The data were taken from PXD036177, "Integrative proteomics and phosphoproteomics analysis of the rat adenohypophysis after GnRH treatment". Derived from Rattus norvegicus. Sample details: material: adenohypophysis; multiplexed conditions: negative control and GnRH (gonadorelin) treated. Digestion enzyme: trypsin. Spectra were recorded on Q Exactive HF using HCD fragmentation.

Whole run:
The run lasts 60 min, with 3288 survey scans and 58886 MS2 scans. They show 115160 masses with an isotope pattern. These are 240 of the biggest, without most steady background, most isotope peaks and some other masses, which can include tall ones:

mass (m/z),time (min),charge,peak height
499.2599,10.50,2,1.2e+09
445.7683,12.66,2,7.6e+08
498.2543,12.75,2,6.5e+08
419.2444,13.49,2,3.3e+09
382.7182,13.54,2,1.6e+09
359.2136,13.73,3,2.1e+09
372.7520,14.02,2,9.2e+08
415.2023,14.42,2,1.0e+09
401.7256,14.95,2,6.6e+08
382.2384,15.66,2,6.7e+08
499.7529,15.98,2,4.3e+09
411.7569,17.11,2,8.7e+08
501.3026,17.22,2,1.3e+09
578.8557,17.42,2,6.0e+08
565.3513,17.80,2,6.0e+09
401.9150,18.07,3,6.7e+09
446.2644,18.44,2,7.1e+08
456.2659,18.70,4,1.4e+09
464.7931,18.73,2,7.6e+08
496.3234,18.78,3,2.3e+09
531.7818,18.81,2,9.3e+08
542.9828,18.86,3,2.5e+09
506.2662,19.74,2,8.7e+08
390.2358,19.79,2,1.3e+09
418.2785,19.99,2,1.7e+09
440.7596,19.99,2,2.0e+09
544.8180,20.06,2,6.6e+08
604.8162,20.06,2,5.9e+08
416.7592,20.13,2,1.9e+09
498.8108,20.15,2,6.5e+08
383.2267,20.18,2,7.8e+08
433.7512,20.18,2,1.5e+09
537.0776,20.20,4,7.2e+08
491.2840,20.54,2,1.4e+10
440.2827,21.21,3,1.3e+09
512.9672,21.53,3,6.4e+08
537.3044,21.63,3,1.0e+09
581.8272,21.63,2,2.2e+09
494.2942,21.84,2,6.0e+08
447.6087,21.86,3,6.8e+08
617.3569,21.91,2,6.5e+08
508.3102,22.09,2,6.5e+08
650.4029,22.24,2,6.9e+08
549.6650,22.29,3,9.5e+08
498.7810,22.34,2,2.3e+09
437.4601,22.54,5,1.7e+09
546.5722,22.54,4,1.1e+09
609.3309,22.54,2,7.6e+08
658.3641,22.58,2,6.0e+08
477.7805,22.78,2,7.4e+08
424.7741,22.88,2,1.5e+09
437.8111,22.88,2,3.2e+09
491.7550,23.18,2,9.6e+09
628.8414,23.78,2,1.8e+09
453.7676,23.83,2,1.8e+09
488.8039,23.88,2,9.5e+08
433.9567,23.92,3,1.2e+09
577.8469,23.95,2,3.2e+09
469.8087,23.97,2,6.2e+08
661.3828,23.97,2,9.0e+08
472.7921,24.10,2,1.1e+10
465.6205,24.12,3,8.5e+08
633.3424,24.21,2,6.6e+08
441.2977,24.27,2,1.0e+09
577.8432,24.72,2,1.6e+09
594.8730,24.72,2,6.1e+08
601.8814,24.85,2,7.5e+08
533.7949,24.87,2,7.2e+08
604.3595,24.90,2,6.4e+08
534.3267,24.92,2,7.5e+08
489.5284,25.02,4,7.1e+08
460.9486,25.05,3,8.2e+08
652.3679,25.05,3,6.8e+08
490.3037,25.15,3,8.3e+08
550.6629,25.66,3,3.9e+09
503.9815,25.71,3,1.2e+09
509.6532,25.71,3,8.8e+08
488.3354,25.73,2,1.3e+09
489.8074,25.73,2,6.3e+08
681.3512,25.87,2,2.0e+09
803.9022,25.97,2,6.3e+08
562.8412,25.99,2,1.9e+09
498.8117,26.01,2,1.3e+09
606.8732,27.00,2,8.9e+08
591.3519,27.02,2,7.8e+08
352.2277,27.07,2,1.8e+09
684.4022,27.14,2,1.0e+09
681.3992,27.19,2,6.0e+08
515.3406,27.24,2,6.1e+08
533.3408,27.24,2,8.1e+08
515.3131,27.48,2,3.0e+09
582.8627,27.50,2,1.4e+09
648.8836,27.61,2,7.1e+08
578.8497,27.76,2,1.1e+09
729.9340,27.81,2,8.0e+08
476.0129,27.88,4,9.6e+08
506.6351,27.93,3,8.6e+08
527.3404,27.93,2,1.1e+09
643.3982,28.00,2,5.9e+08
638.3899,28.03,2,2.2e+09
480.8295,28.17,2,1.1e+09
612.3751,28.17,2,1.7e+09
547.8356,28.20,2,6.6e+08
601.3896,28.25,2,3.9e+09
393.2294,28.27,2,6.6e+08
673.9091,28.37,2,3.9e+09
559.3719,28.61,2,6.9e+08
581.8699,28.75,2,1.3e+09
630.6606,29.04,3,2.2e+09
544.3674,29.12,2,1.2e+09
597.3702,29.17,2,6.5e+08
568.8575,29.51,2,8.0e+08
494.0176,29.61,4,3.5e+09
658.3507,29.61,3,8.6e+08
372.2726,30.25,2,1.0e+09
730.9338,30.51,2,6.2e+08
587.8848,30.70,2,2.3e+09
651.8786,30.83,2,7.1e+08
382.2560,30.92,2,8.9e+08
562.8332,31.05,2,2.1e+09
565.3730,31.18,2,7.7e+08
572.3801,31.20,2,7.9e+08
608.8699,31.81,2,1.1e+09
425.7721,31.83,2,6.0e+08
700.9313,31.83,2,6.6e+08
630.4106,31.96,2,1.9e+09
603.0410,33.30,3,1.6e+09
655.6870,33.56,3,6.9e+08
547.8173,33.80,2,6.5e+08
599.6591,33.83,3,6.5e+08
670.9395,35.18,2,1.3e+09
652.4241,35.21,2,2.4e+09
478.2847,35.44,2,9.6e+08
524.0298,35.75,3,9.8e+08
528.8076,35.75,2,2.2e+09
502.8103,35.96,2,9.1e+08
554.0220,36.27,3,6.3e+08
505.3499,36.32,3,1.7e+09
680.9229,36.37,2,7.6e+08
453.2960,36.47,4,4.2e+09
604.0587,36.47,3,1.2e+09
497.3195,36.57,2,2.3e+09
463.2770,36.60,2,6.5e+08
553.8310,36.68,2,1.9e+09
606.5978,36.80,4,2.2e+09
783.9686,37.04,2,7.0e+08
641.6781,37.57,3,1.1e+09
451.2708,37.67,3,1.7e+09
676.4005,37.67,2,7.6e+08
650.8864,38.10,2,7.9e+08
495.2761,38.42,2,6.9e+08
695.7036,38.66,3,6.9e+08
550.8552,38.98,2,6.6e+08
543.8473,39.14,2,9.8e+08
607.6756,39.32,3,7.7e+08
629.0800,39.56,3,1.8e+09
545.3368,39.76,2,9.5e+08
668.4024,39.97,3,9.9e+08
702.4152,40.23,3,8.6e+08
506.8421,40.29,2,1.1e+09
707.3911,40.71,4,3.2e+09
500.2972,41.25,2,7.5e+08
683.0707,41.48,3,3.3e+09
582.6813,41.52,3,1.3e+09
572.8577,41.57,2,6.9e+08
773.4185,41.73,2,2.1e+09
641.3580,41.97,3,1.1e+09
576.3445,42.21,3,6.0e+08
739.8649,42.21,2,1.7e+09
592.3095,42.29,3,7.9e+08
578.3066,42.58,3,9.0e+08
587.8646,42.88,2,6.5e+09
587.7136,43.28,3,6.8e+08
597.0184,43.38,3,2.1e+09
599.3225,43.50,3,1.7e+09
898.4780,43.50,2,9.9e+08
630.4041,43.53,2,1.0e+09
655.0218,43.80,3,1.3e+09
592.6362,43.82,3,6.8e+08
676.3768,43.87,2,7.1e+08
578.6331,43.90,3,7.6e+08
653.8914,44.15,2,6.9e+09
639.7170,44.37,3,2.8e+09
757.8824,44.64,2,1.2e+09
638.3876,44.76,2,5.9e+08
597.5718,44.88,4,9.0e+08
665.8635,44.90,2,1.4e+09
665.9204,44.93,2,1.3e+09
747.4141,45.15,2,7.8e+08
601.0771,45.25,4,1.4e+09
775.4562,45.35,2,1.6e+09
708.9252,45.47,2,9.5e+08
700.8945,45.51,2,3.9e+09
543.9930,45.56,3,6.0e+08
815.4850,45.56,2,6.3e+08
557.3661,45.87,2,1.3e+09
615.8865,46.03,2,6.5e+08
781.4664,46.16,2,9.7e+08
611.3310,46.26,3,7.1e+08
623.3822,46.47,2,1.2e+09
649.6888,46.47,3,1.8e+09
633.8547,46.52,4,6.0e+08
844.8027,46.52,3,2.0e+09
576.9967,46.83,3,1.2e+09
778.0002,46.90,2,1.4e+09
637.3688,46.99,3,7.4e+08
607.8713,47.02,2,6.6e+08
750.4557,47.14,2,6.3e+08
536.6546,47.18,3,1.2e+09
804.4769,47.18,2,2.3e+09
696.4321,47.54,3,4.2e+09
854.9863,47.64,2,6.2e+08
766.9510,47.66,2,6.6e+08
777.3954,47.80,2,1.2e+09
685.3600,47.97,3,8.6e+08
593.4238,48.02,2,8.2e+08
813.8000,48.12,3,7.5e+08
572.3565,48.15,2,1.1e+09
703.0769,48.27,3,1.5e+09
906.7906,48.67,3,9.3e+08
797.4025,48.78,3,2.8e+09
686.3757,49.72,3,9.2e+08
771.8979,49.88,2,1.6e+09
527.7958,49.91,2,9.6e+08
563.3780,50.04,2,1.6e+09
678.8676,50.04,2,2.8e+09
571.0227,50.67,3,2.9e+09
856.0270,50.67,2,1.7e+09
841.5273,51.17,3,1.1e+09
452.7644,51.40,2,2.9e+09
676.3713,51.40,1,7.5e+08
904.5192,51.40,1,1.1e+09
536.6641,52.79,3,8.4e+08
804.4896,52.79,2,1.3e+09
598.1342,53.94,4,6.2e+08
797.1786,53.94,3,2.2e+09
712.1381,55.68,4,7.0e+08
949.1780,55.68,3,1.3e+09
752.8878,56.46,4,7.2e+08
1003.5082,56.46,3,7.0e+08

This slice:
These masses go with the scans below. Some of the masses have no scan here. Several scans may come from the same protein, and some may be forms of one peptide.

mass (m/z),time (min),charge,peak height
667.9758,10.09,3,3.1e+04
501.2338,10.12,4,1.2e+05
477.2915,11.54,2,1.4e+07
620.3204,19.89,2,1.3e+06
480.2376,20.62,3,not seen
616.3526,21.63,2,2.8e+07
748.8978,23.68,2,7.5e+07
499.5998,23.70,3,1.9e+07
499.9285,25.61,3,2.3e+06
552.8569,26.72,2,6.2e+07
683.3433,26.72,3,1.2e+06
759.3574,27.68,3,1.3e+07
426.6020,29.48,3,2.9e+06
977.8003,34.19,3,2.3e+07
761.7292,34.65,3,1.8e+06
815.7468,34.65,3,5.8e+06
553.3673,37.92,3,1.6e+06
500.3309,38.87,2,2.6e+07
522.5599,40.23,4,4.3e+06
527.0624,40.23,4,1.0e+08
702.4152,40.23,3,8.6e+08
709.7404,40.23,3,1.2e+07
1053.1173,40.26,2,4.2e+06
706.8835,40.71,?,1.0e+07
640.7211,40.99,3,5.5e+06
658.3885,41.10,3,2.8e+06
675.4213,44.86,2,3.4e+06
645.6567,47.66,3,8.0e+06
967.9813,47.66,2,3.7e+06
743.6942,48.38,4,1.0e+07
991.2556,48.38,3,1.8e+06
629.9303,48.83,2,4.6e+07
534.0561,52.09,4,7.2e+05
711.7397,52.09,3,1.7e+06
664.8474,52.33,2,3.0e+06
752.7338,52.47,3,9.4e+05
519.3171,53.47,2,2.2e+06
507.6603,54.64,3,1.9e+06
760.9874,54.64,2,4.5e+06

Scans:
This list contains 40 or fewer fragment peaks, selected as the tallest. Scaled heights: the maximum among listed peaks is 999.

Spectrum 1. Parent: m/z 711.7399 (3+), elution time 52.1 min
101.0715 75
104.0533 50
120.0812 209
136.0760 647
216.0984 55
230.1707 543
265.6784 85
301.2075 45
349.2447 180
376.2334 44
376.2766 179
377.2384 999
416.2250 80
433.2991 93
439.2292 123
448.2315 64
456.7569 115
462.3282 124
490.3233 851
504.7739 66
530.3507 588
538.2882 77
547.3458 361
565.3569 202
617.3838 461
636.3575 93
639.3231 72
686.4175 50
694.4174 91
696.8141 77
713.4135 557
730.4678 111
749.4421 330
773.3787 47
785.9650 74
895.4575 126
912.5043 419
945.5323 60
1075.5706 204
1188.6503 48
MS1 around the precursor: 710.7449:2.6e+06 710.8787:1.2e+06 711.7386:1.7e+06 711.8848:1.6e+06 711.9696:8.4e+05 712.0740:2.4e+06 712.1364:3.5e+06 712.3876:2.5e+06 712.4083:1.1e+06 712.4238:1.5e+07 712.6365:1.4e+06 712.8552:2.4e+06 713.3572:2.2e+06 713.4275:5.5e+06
First choice: [TMT6plex]-AYTALYYLSQLSPGK[TMT6plex]
Estimated confidence: high, 99%
Close rivals: none in contention
Annotation: Imm-Q at 101.0715, Imm-Y at 136.0760, whole tag at 230.1707, y3^2+ at 265.6784, b1 at 301.2075, y1 at 376.2766, y2 at 433.2991, y3 at 530.3507, y4 at 617.3838, b4 at 636.3575, y5 at 730.4678, b5 at 749.4421, b6 at 912.5043, b7 at 1075.5706, b8 at 1188.6503

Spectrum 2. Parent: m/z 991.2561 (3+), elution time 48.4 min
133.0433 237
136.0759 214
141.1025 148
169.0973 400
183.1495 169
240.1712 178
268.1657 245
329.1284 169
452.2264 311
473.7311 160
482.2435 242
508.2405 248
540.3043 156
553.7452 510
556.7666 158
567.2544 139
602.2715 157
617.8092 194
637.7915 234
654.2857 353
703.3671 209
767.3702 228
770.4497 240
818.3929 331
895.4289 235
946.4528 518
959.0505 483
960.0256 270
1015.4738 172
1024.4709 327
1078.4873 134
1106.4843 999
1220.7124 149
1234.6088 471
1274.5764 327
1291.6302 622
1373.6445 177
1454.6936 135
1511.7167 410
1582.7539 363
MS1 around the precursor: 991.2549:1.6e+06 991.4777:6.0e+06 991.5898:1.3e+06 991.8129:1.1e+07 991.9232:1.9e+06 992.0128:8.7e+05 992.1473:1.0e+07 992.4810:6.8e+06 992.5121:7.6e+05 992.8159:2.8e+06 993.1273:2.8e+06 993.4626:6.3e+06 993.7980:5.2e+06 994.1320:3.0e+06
First choice: [TMT6plex]-LK[TMT6plex]PSNAQVQDIVPTIGFSIEK[TMT6plex]
Estimated confidence: low, 60%
Close rivals: [TMT6plex]-LLSK[TMT6plex]AASRPRPYLFERDHK[TMT6plex] (very low, 5%); something unlisted (very low, 35%)
The evidence is split between these peptides.
Annotation, assuming the first: b10^2+ at 770.4497, y9 at 1220.7124

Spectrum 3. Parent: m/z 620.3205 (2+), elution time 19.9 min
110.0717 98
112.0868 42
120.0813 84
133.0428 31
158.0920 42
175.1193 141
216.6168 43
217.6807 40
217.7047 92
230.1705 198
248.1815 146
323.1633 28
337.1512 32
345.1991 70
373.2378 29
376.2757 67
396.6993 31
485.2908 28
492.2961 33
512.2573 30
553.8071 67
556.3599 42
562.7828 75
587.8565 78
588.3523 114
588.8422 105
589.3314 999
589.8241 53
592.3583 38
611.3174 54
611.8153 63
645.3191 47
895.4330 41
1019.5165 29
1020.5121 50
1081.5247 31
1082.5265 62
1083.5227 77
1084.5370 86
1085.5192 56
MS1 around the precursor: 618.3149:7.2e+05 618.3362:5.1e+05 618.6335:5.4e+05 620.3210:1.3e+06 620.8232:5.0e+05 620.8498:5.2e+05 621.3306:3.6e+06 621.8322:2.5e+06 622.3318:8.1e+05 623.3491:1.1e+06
First choice: [TMT6plex]-DYHFVSSR
Estimated confidence: high, 99%
Close rivals: none in contention
Annotation: Imm-H at 110.0717, Imm-R-NH3 at 112.0868, Imm-F at 120.0813, y1-NH3 at 158.0920, y1 at 175.1193, whole tag at 230.1705, b1 at 345.1991, b4^2+ at 396.6993, p-H2O^2+ at 611.3174, p-NH3^2+ at 611.8153, b3 at 645.3191, y7 at 895.4330

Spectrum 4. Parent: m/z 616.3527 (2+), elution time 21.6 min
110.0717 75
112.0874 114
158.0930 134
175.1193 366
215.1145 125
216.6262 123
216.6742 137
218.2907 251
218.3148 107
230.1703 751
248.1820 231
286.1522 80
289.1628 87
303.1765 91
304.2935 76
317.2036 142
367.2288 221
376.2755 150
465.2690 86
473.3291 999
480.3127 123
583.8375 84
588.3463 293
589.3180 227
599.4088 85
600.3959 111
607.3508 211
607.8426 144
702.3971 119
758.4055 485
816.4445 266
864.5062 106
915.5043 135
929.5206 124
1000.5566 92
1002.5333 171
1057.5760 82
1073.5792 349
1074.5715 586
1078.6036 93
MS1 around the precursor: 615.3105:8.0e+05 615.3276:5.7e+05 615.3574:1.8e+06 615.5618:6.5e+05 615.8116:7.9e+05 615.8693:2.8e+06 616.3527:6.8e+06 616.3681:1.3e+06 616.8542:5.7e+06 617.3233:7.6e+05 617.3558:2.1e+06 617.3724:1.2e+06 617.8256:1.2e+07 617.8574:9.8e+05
First choice: [TMT6plex]-SSGQLNLAGR
Estimated confidence: high, 99%
Close rivals: none in contention
Annotation: Imm-R-NH3 at 112.0874, y1-NH3 at 158.0930, y1 at 175.1193, y2-NH3 at 215.1145, whole tag at 230.1703, y3-NH3 at 286.1522, y3 at 303.1765, b1 at 317.2036, b4 at 589.3180, p-H2O^2+ at 607.3508, p-NH3^2+ at 607.8426, b5 at 702.3971, b6 at 816.4445, y9 at 915.5043, b7 at 929.5206, b8 at 1000.5566, b9 at 1057.5760

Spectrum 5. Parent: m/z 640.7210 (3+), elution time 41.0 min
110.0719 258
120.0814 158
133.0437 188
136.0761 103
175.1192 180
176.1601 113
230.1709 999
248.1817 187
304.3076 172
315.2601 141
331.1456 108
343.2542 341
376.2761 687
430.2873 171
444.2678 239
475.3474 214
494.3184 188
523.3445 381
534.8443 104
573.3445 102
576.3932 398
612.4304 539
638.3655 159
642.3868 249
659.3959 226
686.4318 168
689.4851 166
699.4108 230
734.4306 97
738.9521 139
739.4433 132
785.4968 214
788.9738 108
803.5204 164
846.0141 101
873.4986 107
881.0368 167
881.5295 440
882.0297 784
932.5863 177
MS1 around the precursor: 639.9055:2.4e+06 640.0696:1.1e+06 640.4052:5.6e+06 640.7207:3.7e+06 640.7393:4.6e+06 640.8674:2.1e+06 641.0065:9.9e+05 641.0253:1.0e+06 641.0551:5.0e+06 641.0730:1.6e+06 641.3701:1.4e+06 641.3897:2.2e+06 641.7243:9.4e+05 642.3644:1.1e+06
First choice: [TMT6plex]-VDK[TMT6plex]PGLVDDFK[TMT6plex]
Estimated confidence: high, 99%
Close rivals: none in contention
Annotation: Imm-F at 120.0814, whole tag at 230.1709, y1 at 376.2761, b2 at 444.2678, y2 at 523.3445, b6^2+ at 534.8443, y3 at 638.3655, b9^2+ at 699.4108, y9^2+ at 738.9521

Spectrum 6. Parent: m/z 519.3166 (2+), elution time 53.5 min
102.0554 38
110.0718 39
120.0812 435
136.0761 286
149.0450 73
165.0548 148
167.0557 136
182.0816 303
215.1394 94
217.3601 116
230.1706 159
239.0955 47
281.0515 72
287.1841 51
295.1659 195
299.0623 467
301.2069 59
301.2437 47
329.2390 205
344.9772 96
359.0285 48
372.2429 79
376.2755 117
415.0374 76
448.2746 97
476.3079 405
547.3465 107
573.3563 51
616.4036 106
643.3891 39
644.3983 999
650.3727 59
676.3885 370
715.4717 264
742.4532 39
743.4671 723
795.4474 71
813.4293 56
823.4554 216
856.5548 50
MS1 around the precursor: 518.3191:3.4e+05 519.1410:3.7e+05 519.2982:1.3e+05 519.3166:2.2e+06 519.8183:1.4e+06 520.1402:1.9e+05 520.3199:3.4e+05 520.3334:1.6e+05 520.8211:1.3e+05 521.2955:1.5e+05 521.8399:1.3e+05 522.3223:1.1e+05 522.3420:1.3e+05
First choice: [TMT6plex]-VFPAVLY
Estimated confidence: high, 99%
Close rivals: none in contention
Annotation: Imm-F at 120.0812, Imm-Y at 136.0761, y1 at 182.0816, whole tag at 230.1706, y2 at 295.1659, a1 at 301.2437, b1 at 329.2390, b2 at 476.3079, b3 at 573.3563, a4 at 616.4036, b4 at 644.3983, a5 at 715.4717, b5 at 743.4671, b6 at 856.5548

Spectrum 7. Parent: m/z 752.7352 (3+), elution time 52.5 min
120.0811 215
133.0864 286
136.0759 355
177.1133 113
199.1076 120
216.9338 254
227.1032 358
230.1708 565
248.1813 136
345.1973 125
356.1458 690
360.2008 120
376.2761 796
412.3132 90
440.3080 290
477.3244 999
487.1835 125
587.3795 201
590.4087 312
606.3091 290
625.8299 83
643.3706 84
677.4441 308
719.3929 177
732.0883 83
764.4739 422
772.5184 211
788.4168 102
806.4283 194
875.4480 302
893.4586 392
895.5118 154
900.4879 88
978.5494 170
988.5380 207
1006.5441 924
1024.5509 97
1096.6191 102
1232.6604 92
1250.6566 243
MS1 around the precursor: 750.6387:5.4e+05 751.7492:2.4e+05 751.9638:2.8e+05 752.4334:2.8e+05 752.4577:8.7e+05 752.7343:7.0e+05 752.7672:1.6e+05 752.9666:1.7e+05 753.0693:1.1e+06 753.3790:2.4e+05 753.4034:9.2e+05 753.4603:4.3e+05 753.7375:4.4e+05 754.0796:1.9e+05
First choice: [TMT6plex]-N[Deamidated]NFLSSLPEEMSSLTK[TMT6plex]
Estimated confidence: fairly high, 95%
Close rivals: none in contention
Annotation: Imm-F at 120.0811, PE-CO internal at 199.1076, PE internal at 227.1032, whole tag at 230.1708, b1 at 345.1973, PEE internal at 356.1458, y1 at 376.2761, y2 at 477.3244, PEEM internal at 487.1835, y3 at 590.4087, b3 at 606.3091, y9^2+ at 625.8299, y4 at 677.4441, b4 at 719.3929, y5 at 764.4739, b5-H2O at 788.4168, b5 at 806.4283, b6-H2O at 875.4480, b6 at 893.4586, y6 at 895.5118, a7 at 978.5494, b7-H2O at 988.5380, b7 at 1006.5441, y7 at 1024.5509, y9 at 1250.6566

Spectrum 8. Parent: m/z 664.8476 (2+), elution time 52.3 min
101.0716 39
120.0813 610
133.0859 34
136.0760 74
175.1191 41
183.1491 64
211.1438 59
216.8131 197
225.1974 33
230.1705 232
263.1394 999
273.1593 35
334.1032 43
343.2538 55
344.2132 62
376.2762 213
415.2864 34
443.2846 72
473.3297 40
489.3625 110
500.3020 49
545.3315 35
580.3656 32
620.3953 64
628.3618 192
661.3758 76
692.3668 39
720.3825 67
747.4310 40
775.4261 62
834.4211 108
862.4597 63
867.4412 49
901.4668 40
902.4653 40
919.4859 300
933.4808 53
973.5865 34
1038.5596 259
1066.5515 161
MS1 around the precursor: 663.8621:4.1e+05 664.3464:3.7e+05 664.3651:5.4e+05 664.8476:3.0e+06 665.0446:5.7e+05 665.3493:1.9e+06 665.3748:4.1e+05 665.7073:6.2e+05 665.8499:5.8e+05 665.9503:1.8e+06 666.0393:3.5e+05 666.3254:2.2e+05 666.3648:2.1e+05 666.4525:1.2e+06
First choice: [TMT6plex]-NVGQFSGFPF
Estimated confidence: high, 99%
Close rivals: none in contention
Annotation: Imm-Q at 101.0716, Imm-F at 120.0813, whole tag at 230.1705, y2 at 263.1394, b1 at 344.2132, a2 at 415.2864, b2 at 443.2846, b3 at 500.3020, b4 at 628.3618, a5 at 747.4310, b5 at 775.4261, b6 at 862.4597, b7-H2O at 901.4668, b7-NH3 at 902.4653, b7 at 919.4859, a8 at 1038.5596, b8 at 1066.5515

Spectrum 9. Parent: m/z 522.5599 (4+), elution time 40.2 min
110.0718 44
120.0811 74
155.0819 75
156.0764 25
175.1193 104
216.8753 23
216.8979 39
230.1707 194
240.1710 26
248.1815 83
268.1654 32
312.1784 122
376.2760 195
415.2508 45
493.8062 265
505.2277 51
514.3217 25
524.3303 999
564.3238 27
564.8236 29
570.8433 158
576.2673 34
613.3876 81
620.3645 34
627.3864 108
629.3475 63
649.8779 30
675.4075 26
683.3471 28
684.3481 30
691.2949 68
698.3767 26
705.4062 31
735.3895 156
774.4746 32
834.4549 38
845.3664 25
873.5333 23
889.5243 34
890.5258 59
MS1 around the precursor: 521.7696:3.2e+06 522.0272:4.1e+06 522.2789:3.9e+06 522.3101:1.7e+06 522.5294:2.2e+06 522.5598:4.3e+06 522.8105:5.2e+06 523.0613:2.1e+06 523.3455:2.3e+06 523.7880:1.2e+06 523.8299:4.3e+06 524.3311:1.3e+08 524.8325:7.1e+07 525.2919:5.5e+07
First choice: [TMT6plex]-ANVDK[TMT6plex]PGLVDD[Dehydrated]FK[TMT6plex]
Estimated confidence: medium, 70%
Close rivals: [TMT6plex]-ANVDK[TMT6plex]PGLVD[Dehydrated]DFK[TMT6plex] (very low, 15%)
These differ only in where the modification sits.
Annotation, assuming the first: Imm-F at 120.0811, whole tag at 230.1707, PGL internal at 268.1654, y1 at 376.2760, b2 at 415.2508, b5^2+ at 493.8062, b3 at 514.3217, b7^2+ at 570.8433, y3 at 620.3645, b8^2+ at 627.3864, b4 at 629.3475, y4 at 735.3895, y5 at 834.4549

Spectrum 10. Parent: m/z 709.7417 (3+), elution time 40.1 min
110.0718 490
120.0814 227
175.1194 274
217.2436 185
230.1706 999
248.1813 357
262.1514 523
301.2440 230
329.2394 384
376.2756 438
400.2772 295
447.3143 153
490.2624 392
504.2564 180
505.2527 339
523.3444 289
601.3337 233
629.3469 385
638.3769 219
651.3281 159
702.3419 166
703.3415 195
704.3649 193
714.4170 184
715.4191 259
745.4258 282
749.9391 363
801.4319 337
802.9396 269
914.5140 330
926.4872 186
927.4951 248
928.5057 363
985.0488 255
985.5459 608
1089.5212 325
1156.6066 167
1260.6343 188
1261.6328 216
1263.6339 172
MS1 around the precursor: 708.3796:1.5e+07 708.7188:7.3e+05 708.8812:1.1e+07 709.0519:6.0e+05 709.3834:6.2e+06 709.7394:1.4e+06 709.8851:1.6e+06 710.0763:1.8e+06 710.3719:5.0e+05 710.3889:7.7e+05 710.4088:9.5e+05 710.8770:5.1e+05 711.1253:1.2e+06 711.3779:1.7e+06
First choice: [TMT6plex]-ANVDK[TMT6plex]PGLVDDFK[TMT6plex] plus a sodium ion in place of a proton (+21.982 Da), site not determined
Estimated confidence: low, 40%
Close rivals: something unlisted (low, 60%)
Annotation: Imm-F at 120.0814, whole tag at 230.1706, y1 at 376.2756, y2 at 523.3444, y3 at 638.3769, b4 at 651.3281, b10^2+ at 745.4258, b11^2+ at 802.9396

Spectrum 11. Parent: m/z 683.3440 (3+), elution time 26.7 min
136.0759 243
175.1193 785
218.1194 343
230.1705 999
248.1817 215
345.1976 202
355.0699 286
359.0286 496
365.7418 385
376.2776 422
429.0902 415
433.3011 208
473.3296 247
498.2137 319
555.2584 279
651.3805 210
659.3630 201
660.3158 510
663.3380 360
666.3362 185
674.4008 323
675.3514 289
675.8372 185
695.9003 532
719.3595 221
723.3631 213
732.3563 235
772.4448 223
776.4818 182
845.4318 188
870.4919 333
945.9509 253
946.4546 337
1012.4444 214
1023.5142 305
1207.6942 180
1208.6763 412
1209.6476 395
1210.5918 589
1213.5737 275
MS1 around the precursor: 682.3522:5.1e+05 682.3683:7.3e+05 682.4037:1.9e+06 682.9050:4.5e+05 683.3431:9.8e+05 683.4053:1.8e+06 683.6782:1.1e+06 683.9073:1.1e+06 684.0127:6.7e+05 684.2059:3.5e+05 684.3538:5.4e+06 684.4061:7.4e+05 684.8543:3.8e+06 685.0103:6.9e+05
First choice: [TMT6plex]-K[TMT6plex]GAC[Carbamidomethyl]YGDDAC[Carbamidomethyl]FVAR
Estimated confidence: low, 60%
Close rivals: something unlisted (low, 40%)
Annotation: Imm-Y at 136.0759, y1 at 175.1193, whole tag at 230.1705, b8^2+ at 663.3380, y6 at 723.3631

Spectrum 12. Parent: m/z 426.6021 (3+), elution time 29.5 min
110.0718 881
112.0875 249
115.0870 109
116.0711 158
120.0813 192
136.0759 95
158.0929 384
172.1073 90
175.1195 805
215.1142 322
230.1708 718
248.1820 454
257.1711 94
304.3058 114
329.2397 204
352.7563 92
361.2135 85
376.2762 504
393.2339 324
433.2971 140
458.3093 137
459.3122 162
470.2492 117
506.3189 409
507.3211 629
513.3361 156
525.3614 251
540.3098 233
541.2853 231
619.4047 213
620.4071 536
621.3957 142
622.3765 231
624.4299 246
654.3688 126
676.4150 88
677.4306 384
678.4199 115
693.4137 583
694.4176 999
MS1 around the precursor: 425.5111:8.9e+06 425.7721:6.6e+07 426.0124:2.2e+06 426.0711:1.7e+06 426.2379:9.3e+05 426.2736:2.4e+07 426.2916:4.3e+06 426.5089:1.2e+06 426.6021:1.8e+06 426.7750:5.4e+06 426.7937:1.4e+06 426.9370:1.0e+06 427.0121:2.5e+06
First choice: [TMT6plex]-VPVVLAGHTR
Estimated confidence: high, 99%
Close rivals: none in contention
Annotation: Imm-H at 110.0718, Imm-R-NH3 at 112.0875, y1-NH3 at 158.0929, y1 at 175.1195, whole tag at 230.1708, b1 at 329.2397, y4 at 470.2492, b3 at 525.3614, y5 at 541.2853, b4 at 624.4299, y6 at 654.3688

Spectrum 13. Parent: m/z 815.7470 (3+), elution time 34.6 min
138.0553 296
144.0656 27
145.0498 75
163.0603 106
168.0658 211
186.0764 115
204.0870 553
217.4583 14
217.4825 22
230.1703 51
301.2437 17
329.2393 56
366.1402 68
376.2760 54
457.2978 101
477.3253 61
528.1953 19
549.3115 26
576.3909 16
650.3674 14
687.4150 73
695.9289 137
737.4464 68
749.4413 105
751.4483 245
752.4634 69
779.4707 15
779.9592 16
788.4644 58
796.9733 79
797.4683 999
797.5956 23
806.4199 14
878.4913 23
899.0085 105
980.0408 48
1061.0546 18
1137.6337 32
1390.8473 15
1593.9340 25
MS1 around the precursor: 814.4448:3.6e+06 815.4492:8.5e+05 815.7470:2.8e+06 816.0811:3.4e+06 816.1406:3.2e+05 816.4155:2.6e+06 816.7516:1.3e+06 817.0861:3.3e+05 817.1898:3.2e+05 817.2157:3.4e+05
First choice: [TMT6plex]-VQPFN[Glycan:HexNAc2Hex4]VTK[TMT6plex]
Estimated confidence: fairly high, 90%
Close rivals: none in contention
Annotation: ox HexNAc fragment at 138.0553, ox HexNAc fragment at 144.0656, ox HexNAc-2H2O at 168.0658, ox HexNAc-H2O at 186.0764, ox HexNAc at 204.0870, whole tag at 230.1703, a1 at 301.2437, b1 at 329.2393, ox HexHexNAc at 366.1402, y1 at 376.2760, b2 at 457.2978, y2 at 477.3253, ox Hex2HexNAc at 528.1953, y3 at 576.3909, Y0^2+ at 695.9289, Y1^2+ at 797.4683, Y2^2+ at 899.0085, Y3^2+ at 980.0408, Y4^2+ at 1061.0546, Y0 at 1390.8473, Y1 at 1593.9340

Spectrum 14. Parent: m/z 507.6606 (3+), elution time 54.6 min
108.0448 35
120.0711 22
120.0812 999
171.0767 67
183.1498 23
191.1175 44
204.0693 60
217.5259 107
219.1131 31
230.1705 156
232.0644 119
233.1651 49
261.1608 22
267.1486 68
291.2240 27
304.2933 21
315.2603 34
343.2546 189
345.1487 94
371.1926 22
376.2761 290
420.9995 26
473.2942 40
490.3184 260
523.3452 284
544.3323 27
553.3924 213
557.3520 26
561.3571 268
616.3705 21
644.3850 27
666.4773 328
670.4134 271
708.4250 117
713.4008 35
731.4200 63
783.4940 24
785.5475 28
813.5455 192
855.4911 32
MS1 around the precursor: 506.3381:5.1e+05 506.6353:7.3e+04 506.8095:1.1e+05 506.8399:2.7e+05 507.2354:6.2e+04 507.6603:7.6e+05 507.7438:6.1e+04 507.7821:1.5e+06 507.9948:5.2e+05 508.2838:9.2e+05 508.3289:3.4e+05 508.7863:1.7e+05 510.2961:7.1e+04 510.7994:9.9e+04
First choice: [TMT6plex]-IPILFFANK[TMT6plex]
Estimated confidence: high, 99%
Close rivals: none in contention
Annotation: Imm-F at 120.0812, FA-CO internal at 191.1175, FA internal at 219.1131, whole tag at 230.1705, LF-CO internal at 233.1651, LF internal at 261.1608, a1 at 315.2603, b1 at 343.2546, y1 at 376.2761, y2-NH3 at 473.2942, y2 at 490.3184, y3-NH3 at 544.3323, b3 at 553.3924, y3 at 561.3571, b4 at 666.4773, y4 at 708.4250, a5 at 785.5475, b5 at 813.5455, y5 at 855.4911

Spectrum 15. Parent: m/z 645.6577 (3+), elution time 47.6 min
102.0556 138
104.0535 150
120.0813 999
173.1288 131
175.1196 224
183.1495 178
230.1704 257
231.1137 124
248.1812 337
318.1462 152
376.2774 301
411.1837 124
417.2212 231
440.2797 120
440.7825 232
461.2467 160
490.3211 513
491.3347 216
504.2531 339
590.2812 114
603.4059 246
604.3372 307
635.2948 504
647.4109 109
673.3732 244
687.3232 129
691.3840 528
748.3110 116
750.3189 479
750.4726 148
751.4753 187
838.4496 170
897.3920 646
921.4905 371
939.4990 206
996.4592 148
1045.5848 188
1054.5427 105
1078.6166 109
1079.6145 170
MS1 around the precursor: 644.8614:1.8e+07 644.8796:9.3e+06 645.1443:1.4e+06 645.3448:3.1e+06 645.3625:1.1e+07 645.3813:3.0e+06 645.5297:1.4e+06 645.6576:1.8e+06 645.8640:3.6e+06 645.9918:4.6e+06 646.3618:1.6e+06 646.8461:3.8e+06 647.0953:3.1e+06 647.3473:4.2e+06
First choice: [TMT6plex]-SSSLSFTVFDMSGQGR
Estimated confidence: high, 99%
Close rivals: none in contention
Annotation: Imm-M at 104.0535, Imm-F at 120.0813, y1 at 175.1196, whole tag at 230.1704, y4 at 417.2212, y5 at 504.2531, y6 at 635.2948, b5-H2O at 673.3732, b5 at 691.3840, y7 at 750.3189, b6 at 838.4496, y8 at 897.3920, b7-H2O at 921.4905, b7 at 939.4990, y9 at 996.4592

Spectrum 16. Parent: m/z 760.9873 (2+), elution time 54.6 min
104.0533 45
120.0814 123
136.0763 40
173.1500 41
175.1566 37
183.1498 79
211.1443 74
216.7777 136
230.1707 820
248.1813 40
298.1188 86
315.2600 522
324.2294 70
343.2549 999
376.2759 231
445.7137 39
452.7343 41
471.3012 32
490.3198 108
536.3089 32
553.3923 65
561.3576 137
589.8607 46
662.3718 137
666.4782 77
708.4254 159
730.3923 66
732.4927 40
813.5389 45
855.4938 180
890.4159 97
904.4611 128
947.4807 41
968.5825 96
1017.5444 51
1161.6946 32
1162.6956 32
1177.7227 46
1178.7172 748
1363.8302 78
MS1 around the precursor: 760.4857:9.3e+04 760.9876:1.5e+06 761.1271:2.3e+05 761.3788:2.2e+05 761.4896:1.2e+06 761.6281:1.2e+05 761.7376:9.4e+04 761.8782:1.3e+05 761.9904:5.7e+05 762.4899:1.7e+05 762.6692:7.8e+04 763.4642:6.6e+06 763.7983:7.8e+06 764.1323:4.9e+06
Same neutral mass as scan 14, at another charge and at about the same time. Recurring here: that scan's b3, b4, b5, y1, y2, y3, y4 and y5.
First choice: [TMT6plex]-IPILFFANK[TMT6plex]
Estimated confidence: high, 99%
Close rivals: none in contention
Annotation: Imm-F at 120.0814, PI-CO internal at 183.1498, PI internal at 211.1443, whole tag at 230.1707, a1 at 315.2600, PIL internal at 324.2294, b1 at 343.2549, y1 at 376.2759, PILF internal at 471.3012, y2 at 490.3198, b3 at 553.3923, y3 at 561.3576, y8^2+ at 589.8607, b4 at 666.4782, y4 at 708.4254, b5 at 813.5389, y5 at 855.4938, y6 at 968.5825, y8-NH3 at 1161.6946, y8-NH3 13C at 1162.6956, y8 at 1178.7172

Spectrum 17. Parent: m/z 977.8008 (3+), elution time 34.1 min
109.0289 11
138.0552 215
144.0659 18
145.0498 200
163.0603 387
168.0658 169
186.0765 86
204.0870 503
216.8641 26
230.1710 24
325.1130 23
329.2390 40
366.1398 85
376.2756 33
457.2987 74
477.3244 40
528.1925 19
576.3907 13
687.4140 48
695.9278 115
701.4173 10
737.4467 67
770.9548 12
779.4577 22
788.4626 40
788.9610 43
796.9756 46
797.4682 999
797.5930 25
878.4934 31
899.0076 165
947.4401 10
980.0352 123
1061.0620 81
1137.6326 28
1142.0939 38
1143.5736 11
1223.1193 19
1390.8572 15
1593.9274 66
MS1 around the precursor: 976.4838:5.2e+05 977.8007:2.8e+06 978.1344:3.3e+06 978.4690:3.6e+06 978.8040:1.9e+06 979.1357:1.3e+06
First choice: [TMT6plex]-VQPFN[Glycan:HexNAc2Hex7]VTK[TMT6plex]
Estimated confidence: fairly high, 90%
Close rivals: none in contention
Annotation: ox HexNAc fragment at 138.0552, ox HexNAc fragment at 144.0659, ox HexNAc-2H2O at 168.0658, ox HexNAc-H2O at 186.0765, ox HexNAc at 204.0870, whole tag at 230.1710, b1 at 329.2390, ox HexHexNAc at 366.1398, y1 at 376.2756, b2 at 457.2987, y2 at 477.3244, ox Hex2HexNAc at 528.1925, y3 at 576.3907, Y0^2+ at 695.9278, b4 at 701.4173, Y1^2+ at 797.4682, Y2^2+ at 899.0076, Y3^2+ at 980.0352, Y4^2+ at 1061.0620, Y5^2+ at 1142.0939, Y0 at 1390.8572, Y1 at 1593.9274

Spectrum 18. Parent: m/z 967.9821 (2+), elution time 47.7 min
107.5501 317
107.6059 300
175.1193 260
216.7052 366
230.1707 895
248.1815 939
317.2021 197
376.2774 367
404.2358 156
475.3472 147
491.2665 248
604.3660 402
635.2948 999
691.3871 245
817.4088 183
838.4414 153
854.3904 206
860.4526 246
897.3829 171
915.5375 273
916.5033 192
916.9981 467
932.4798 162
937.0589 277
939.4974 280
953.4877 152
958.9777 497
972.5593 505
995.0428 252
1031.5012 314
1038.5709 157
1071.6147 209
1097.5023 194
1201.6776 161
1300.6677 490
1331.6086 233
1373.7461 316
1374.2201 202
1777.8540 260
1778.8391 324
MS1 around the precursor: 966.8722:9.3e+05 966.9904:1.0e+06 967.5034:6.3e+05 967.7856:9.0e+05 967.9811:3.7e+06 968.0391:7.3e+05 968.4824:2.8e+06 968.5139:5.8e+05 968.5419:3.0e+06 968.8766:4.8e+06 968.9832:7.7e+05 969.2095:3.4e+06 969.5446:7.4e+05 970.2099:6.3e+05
The same neutral mass as scan 15, in a different charge state and at about the same time. The peaks in common include that scan's b5, b6, b7, y1, y6 and y8.
First choice: [TMT6plex]-SSSLSFTVFDMSGQGR
Estimated confidence: high, 99%
Close rivals: none in contention
Annotation: y1 at 175.1193, whole tag at 230.1707, b1 at 317.2021, b2 at 404.2358, b3 at 491.2665, y6 at 635.2948, b5 at 691.3871, b6 at 838.4414, y8 at 897.3829, b7 at 939.4974, p-H2O^2+ at 958.9777, b8 at 1038.5709, y10 at 1097.5023, b10 at 1300.6677, y12 at 1331.6086

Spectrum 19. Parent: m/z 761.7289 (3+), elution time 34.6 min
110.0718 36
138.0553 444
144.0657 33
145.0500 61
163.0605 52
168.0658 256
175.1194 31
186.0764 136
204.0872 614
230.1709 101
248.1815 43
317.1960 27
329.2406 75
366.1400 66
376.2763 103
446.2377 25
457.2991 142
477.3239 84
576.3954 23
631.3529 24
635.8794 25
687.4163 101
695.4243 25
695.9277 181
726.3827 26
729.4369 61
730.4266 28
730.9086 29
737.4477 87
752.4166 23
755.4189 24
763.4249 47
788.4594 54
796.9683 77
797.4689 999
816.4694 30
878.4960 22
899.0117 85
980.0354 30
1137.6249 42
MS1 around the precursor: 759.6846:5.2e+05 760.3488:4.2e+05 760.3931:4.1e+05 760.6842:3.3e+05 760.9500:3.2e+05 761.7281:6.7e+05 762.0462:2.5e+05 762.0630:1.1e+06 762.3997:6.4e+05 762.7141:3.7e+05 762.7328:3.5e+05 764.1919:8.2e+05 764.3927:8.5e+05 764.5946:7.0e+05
First choice: [TMT6plex]-VQPFN[Glycan:HexNAc2Hex3]VTK[TMT6plex]
Estimated confidence: fairly high, 90%
Close rivals: none in contention
Annotation: ox HexNAc fragment at 138.0553, ox HexNAc fragment at 144.0657, ox HexNAc-2H2O at 168.0658, ox HexNAc-H2O at 186.0764, ox HexNAc at 204.0872, whole tag at 230.1709, b1 at 329.2406, ox HexHexNAc at 366.1400, y1 at 376.2763, b2 at 457.2991, y2 at 477.3239, y3 at 576.3954, Y0^2+ at 695.9277, Y1^2+ at 797.4689, Y2^2+ at 899.0117, Y3^2+ at 980.0354

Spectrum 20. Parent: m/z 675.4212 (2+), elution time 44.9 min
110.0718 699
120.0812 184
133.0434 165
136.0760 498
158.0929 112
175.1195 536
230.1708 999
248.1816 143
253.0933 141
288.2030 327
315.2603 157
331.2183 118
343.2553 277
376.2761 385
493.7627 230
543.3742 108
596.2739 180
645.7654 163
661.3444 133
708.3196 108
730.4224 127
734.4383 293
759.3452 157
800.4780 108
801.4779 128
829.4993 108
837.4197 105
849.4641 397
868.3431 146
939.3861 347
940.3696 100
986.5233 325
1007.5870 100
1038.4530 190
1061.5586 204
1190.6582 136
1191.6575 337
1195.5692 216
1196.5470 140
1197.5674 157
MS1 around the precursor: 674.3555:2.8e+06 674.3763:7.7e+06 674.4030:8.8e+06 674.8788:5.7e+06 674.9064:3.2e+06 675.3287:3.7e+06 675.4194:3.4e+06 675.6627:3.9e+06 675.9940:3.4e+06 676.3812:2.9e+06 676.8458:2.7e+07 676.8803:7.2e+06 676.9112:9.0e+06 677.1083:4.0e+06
First choice: [TMT6plex]-IHFFLSK[TMT6plex]
Estimated confidence: low, 45%
Close rivals: [TMT6plex]-LLSK[TMT6plex]M[Oxidation]AGR (very low, 10%); something unlisted (low, 45%)
The evidence is split between these peptides.
Annotation, assuming the first: Imm-H at 110.0718, Imm-F at 120.0812, whole tag at 230.1708, a1 at 315.2603, b1 at 343.2553, y1 at 376.2761, y6 at 1007.5870
Apparently also in the isolation window: [TMT6plex]-SC[Carbamidomethyl]GSSC[Carbamidomethyl]AVHDLIFWR [z=3] - y1 at 175.1195, b5 at 708.3196, y5 at 734.4383, y6 at 849.4641, b6 at 868.3431, b7 at 939.3861, y7 at 986.5233, b8 at 1038.4530

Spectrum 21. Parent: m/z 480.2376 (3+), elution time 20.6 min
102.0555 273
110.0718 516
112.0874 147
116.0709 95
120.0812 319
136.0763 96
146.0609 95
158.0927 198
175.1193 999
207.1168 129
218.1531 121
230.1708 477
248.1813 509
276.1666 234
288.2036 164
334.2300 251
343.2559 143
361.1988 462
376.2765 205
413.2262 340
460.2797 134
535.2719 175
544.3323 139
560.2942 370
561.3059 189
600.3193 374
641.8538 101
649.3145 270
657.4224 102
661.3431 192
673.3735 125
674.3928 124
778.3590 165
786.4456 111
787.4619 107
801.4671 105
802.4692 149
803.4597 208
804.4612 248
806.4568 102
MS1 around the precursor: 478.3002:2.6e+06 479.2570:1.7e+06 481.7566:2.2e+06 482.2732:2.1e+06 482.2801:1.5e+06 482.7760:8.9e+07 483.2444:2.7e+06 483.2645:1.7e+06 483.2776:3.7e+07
First choice: [TMT6plex]-SW[Dioxidation]NETFHTR
Estimated confidence: fairly high, 90%
Close rivals: none in contention
Annotation: Imm-E at 102.0555, Imm-H at 110.0718, Imm-R-NH3 at 112.0874, Imm-F at 120.0812, y1-NH3 at 158.0927, y1 at 175.1193, y3^2+ at 207.1168, whole tag at 230.1708, y2 at 276.1666, y3 at 413.2262, b2 at 535.2719, y4 at 560.2942, b3 at 649.3145, y5 at 661.3431, b4 at 778.3590

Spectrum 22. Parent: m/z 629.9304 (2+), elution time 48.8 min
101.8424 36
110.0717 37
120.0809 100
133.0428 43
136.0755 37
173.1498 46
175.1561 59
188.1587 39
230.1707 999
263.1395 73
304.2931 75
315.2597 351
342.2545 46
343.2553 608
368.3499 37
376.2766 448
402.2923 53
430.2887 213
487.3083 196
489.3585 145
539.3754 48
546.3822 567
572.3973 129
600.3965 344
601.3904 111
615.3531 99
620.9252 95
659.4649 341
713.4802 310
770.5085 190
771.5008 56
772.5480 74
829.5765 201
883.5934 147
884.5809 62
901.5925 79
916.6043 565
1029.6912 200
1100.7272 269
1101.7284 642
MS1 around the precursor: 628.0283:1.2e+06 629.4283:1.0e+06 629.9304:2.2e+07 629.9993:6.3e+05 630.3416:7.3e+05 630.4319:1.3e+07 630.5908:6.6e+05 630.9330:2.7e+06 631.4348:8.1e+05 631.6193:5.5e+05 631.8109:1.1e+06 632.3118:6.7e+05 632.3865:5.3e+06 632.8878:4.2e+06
First choice: [TMT6plex]-LSGLLGLK[TMT6plex]
Estimated confidence: high, 99%
Close rivals: none in contention
Annotation: whole tag at 230.1707, a1 at 315.2597, b1 at 343.2553, y1 at 376.2766, a2 at 402.2923, b2 at 430.2887, b3 at 487.3083, y2 at 489.3585, y3 at 546.3822, a4 at 572.3973, b4 at 600.3965, p-H2O^2+ at 620.9252, y4 at 659.4649, b5 at 713.4802, b6 at 770.5085, y5 at 772.5480, y6 at 829.5765, b7 at 883.5934, y7 at 916.6043

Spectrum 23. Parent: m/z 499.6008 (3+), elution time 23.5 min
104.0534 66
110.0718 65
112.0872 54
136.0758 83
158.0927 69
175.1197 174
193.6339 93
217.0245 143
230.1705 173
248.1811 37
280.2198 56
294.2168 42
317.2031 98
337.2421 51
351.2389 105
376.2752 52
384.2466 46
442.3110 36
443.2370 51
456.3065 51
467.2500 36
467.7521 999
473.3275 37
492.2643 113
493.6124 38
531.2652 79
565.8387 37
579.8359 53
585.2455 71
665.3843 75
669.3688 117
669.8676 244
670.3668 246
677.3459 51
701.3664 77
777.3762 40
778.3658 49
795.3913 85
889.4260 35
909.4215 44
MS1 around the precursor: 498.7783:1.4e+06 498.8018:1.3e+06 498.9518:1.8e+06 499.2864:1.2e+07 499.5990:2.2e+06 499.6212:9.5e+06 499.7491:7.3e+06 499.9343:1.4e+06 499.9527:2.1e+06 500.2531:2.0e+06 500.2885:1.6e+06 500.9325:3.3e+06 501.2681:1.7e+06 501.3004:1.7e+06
First choice: [TMT6plex]-SPPPGMGLNQNR
Estimated confidence: high, 99%
Close rivals: none in contention
Annotation: Imm-M at 104.0534, Imm-R-NH3 at 112.0872, y1-NH3 at 158.0927, y1 at 175.1197, whole tag at 230.1705, b1 at 317.2031, y4 at 531.2652, b5 at 665.3843, y6 at 701.3664, y8 at 889.4260

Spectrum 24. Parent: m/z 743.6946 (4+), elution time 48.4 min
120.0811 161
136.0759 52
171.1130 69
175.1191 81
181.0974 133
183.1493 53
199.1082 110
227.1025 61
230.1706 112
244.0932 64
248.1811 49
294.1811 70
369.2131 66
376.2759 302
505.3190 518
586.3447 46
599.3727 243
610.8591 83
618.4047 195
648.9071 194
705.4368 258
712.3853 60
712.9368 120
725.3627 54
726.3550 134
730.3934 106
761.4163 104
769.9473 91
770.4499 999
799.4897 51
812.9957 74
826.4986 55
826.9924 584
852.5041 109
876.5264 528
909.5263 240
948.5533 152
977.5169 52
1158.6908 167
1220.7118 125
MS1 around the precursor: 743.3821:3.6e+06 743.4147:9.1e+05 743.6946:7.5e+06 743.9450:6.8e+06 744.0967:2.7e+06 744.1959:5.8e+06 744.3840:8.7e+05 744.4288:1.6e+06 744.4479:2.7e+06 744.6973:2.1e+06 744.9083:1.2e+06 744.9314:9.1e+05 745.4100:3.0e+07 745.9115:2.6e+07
First choice: [TMT6plex]-LK[TMT6plex]PSNAQVQDIVPTIGFSIEK[TMT6plex]
Estimated confidence: high, 99%
Close rivals: none in contention
Annotation: Imm-F at 120.0811, IG internal at 171.1130, PT-H2O internal at 181.0974, PT internal at 199.1082, whole tag at 230.1706, QD internal at 244.0932, PTIG internal at 369.2131, y1 at 376.2759, y2 at 505.3190, b7^2+ at 599.3727, y9^2+ at 610.8591, y3 at 618.4047, b8^2+ at 648.9071, y4 at 705.4368, b9^2+ at 712.9368, b10^2+ at 770.4499, b11^2+ at 826.9924, y5 at 852.5041, b12^2+ at 876.5264, y6 at 909.5263, y9 at 1220.7118
Apparently also in the isolation window: [TMT6plex]-GEAVGSITQPLPSSYLIIR [z=3] - y1 at 175.1191, b4 at 586.3447, b6 at 730.3934, y8 at 948.5533, y10 at 1158.6908

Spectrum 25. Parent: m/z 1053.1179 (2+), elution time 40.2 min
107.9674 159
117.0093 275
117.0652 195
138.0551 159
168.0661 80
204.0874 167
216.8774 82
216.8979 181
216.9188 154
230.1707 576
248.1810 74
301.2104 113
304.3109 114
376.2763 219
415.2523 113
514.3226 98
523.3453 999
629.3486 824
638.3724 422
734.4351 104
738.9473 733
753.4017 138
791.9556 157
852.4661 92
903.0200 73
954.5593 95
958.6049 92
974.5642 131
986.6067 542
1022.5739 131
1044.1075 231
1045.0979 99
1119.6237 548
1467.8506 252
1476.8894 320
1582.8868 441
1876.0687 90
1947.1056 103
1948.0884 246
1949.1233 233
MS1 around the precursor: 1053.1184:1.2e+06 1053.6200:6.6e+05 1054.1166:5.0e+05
Compared with scan 5, this peptide measures about 185.08 Da heavier. The peaks in common include scan 5's y1, y2, y3 and y9^2+. Shifted by that mass, divided by the ion's charge: that scan's b2 to 629.3486 (b4 here), b9^2+ to 791.9556 (b11^2+ here).
First choice: [TMT6plex]-ANVDK[TMT6plex]PGLVDDFK[TMT6plex]
Estimated confidence: high, 99%
Close rivals: none in contention
Annotation: whole tag at 230.1707, b1 at 301.2104, y1 at 376.2763, b2 at 415.2523, b3 at 514.3226, y2 at 523.3453, b4 at 629.3486, y3 at 638.3724, b10^2+ at 734.4351, y9^2+ at 738.9473, y4 at 753.4017, b11^2+ at 791.9556, y5 at 852.4661, y12^2+ at 903.0200, b5 at 986.6067, y7 at 1022.5739, p-H2O^2+ at 1044.1075, y8 at 1119.6237, b10 at 1467.8506, y9 at 1476.8894, b11 at 1582.8868

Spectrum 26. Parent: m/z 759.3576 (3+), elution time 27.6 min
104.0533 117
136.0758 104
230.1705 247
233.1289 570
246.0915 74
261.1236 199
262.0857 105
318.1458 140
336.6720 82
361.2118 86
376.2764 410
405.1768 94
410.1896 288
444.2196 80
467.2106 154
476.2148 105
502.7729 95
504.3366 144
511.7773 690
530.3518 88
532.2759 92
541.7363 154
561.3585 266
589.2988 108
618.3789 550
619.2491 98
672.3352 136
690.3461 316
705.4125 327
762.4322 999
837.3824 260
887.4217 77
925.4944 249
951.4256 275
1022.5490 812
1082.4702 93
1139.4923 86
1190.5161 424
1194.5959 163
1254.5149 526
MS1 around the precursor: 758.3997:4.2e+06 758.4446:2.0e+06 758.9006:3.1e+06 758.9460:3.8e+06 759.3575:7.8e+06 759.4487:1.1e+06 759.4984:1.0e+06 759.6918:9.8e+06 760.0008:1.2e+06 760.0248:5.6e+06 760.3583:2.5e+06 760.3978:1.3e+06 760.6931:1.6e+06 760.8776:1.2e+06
First choice: [TMT6plex]-MGGGGTM[Oxidation]NMGDPYGSGGQK[TMT6plex]
Estimated confidence: high, 99%
Close rivals: none in contention
Annotation: Imm-M at 104.0533, Imm-Y at 136.0758, whole tag at 230.1705, PY-CO internal at 233.1289, NM internal at 246.0915, PY internal at 261.1236, M[Oxidation]N internal at 262.0857, PYG internal at 318.1458, b1 at 361.2118, y1 at 376.2764, PYGS internal at 405.1768, y8-H2O^2+ at 502.7729, y2 at 504.3366, y8^2+ at 511.7773, b4 at 532.2759, y3 at 561.3585, b5 at 589.2988, y4 at 618.3789, b6-H2O at 672.3352, b6 at 690.3461, y5 at 705.4125, y6 at 762.4322, b7 at 837.3824, b8-CH4SO at 887.4217, y7 at 925.4944, b8 at 951.4256, y8 at 1022.5490, b9 at 1082.4702, b10 at 1139.4923, b11-CH4SO at 1190.5161, y10 at 1194.5959, b11 at 1254.5149

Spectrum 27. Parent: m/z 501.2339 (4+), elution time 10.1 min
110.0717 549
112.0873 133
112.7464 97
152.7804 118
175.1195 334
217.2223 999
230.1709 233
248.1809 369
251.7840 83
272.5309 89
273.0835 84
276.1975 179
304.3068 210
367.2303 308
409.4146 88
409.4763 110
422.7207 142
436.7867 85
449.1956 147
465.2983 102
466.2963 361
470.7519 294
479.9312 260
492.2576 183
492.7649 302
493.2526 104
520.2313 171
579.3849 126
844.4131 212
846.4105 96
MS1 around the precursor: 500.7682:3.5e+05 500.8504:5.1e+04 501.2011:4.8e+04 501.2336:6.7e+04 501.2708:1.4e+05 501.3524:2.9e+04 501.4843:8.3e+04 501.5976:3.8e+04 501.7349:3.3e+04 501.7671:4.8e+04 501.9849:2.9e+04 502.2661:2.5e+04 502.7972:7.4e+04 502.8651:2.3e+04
First choice: [TMT6plex]-HVIPGHM[Oxidation]AC[Carbamidomethyl]SM[Oxidation]AC[Carbamidomethyl]GGR
Estimated confidence: fairly high, 85%
Close rivals: something unlisted (very low, 15%)
Annotation: Imm-H at 110.0717, Imm-R-NH3 at 112.0873, y1 at 175.1195, whole tag at 230.1709, b1 at 367.2303, y4 at 449.1956, b2 at 466.2963, y5 at 520.2313, b3 at 579.3849

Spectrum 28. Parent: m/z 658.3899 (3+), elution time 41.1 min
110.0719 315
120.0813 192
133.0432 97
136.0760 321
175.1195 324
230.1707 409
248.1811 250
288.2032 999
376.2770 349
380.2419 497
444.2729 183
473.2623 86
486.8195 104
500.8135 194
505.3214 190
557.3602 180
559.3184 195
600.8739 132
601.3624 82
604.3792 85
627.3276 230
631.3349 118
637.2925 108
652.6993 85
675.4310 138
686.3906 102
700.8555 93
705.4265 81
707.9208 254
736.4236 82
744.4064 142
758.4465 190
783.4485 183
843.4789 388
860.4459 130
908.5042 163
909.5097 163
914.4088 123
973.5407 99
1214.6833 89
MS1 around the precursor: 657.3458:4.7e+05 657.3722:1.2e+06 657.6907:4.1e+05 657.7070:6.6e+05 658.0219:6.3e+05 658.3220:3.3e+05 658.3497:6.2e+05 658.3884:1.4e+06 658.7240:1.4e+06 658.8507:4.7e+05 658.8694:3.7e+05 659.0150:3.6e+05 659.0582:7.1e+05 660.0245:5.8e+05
First choice: [TMT6plex]-K[TMT6plex]GDQILSVN[Deamidated]GVDLR
Estimated confidence: fairly high, 95%
Close rivals: none in contention
Annotation: y1 at 175.1195, whole tag at 230.1707, y2 at 288.2032, b3^2+ at 380.2419, b4^2+ at 444.2729, b5^2+ at 500.8135, b6^2+ at 557.3602, y5 at 559.3184, b7^2+ at 600.8739, b9^2+ at 707.9208, b10^2+ at 736.4236, b12^2+ at 843.4789, y8 at 860.4459, y9 at 973.5407, y11 at 1214.6833

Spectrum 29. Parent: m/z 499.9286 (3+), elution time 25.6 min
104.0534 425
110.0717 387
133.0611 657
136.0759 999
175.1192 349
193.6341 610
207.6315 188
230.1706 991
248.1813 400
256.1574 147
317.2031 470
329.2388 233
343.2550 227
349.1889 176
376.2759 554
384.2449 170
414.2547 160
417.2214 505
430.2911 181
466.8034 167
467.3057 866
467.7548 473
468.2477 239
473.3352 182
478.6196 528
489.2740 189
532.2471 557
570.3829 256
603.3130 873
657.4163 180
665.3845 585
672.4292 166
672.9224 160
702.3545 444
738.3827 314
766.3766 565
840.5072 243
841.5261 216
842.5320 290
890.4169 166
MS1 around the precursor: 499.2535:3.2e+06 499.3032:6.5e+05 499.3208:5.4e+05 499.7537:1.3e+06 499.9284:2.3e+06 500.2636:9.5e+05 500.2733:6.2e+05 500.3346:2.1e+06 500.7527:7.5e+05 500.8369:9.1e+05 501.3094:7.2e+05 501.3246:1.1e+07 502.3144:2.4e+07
Compared with scan 23, this peptide measures about 0.98 Da heavier. Shared peaks include scan 23's b1, b5 and y1. Moved by the same mass: that scan's y4 to 532.2471, y6 to 702.3545, y8 to 890.4169.
First choice: [TMT6plex]-SPPPGMGLN[Deamidated]QNR
Estimated confidence: fairly high, 95%
Close rivals: none in contention
Annotation: Imm-M at 104.0534, y1 at 175.1192, whole tag at 230.1706, b1 at 317.2031, PPPG internal at 349.1889, b2 at 414.2547, y3 at 417.2214, y4 at 532.2471, b5 at 665.3845, y6 at 702.3545, y8 at 890.4169

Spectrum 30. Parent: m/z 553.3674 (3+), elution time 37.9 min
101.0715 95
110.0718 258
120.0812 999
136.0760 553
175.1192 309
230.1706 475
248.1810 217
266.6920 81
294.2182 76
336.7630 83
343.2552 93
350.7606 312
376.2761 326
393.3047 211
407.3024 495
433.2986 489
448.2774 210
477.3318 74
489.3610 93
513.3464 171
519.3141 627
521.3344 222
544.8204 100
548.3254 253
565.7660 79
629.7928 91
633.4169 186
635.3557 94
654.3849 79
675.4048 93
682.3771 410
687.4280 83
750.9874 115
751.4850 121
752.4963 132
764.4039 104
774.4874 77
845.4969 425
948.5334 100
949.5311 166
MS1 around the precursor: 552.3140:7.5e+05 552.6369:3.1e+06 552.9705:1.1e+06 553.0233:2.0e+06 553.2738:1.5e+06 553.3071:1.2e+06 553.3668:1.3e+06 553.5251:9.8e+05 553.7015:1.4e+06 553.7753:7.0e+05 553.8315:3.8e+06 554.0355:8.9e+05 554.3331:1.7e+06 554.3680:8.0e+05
First choice: not identified

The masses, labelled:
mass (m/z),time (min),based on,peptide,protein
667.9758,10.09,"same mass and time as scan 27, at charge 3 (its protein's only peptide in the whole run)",[TMT6plex]-HVIPGHM[Oxidation]AC[Carbamidomethyl]SM[Oxidation]AC[Carbamidomethyl]GGR,Ptpdc1 (rests on one peptide)
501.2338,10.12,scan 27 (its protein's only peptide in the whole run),[TMT6plex]-HVIPGHM[Oxidation]AC[Carbamidomethyl]SM[Oxidation]AC[Carbamidomethyl]GGR,Ptpdc1 (rests on one peptide)
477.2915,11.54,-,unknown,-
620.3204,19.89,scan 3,[TMT6plex]-DYHFVSSR,Dlg4
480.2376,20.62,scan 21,[TMT6plex]-SW[Dioxidation]NETFHTR,Atp5pd
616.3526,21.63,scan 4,[TMT6plex]-SSGQLNLAGR,Lrrc40
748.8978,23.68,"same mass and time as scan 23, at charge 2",[TMT6plex]-SPPPGMGLNQNR,Sfpq
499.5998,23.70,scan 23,[TMT6plex]-SPPPGMGLNQNR,Sfpq
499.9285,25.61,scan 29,[TMT6plex]-SPPPGMGLN[Deamidated]QNR,Sfpq
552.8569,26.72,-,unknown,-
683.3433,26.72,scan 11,[TMT6plex]-K[TMT6plex]GAC[Carbamidomethyl]YGDDAC[Carbamidomethyl]FVAR (uncertain),"Pptc7, if the peptide is right"
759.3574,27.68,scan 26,[TMT6plex]-MGGGGTM[Oxidation]NMGDPYGSGGQK[TMT6plex],Sfpq
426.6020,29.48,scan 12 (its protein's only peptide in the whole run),[TMT6plex]-VPVVLAGHTR,Stk11ip (rests on one peptide)
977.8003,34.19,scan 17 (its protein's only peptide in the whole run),[TMT6plex]-VQPFN[Glycan:HexNAc2Hex7]VTK[TMT6plex],Lamp2 (rests on one peptide)
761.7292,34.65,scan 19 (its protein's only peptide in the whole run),[TMT6plex]-VQPFN[Glycan:HexNAc2Hex3]VTK[TMT6plex],Lamp2 (rests on one peptide)
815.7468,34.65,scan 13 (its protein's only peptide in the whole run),[TMT6plex]-VQPFN[Glycan:HexNAc2Hex4]VTK[TMT6plex],Lamp2 (rests on one peptide)
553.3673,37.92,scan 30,unknown,-
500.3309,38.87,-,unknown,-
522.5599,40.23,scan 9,[TMT6plex]-ANVDK[TMT6plex]PGLVDD[Dehydrated]FK[TMT6plex] (site uncertain),Atp5pd
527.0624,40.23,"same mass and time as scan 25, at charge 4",[TMT6plex]-ANVDK[TMT6plex]PGLVDDFK[TMT6plex],Atp5pd
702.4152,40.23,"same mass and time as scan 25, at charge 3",[TMT6plex]-ANVDK[TMT6plex]PGLVDDFK[TMT6plex],Atp5pd
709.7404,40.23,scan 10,[TMT6plex]-ANVDK[TMT6plex]PGLVDDFK[TMT6plex] + a sodium ion in place of a proton (+21.982 Da) (site open) (only a guess),"Atp5pd, if the peptide is right"
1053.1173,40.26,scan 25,[TMT6plex]-ANVDK[TMT6plex]PGLVDDFK[TMT6plex],Atp5pd
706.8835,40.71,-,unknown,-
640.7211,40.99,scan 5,[TMT6plex]-VDK[TMT6plex]PGLVDDFK[TMT6plex],Atp5pd
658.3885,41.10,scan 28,[TMT6plex]-K[TMT6plex]GDQILSVN[Deamidated]GVDLR,Dlg4
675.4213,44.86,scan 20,[TMT6plex]-IHFFLSK[TMT6plex] (only a guess),"Dek, if the peptide is right"
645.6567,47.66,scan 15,[TMT6plex]-SSSLSFTVFDMSGQGR,Arl6
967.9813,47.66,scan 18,[TMT6plex]-SSSLSFTVFDMSGQGR,Arl6
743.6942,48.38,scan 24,[TMT6plex]-LK[TMT6plex]PSNAQVQDIVPTIGFSIEK[TMT6plex],Arl6
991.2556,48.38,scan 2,[TMT6plex]-LK[TMT6plex]PSNAQVQDIVPTIGFSIEK[TMT6plex] (uncertain),"Arl6, if the peptide is right"
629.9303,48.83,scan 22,[TMT6plex]-LSGLLGLK[TMT6plex],Arl6
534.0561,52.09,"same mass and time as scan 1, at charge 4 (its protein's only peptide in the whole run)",[TMT6plex]-AYTALYYLSQLSPGK[TMT6plex],Cryzl1 (rests on one peptide)
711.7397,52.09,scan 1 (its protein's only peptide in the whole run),[TMT6plex]-AYTALYYLSQLSPGK[TMT6plex],Cryzl1 (rests on one peptide)
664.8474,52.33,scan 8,[TMT6plex]-NVGQFSGFPF,Dek
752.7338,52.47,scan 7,[TMT6plex]-N[Deamidated]NFLSSLPEEMSSLTK[TMT6plex],Lrrc40
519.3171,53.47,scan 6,[TMT6plex]-VFPAVLY,Lrrc40
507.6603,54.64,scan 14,[TMT6plex]-IPILFFANK[TMT6plex],Arl6
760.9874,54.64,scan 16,[TMT6plex]-IPILFFANK[TMT6plex],Arl6

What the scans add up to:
- Scans 3 and 28: 2 peptides of Disks large homolog 4 (Dlg4, P31016). These scans cover residues 355-368 and 579-586 of its 724 residues.
- Scans 4, 6 and 7: 3 peptides of Leucine rich repeat containing 40 (Lrrc40, A0A8I6GL58). These scans cover residues 37-46, 481-496 and 509-515 of its 602 residues.
- Scans 5, 9, 21 and 25: 3 peptides of ATP synthase peripheral stalk subunit d, mitochondrial (Atp5pd, P31399). These scans cover residues 33-41 and 59-71 of its 161 residues. Scan 10 may belong here too.
- Scans 14, 15, 16, 18, 22 and 24: 4 peptides of ADP-ribosylation factor-like protein 6 (Arl6, A0A8J8YB99). These scans cover residues 7-14, 37-57, 60-75 and 123-131 of its 193 residues. Scan 2 may belong here too.
- Scans 23, 26 and 29: 2 peptides of Splicing factor proline and glutamine rich (Sfpq, A0ABZ3NND6). These scans cover residues 54-65 and 625-643 of its 720 residues.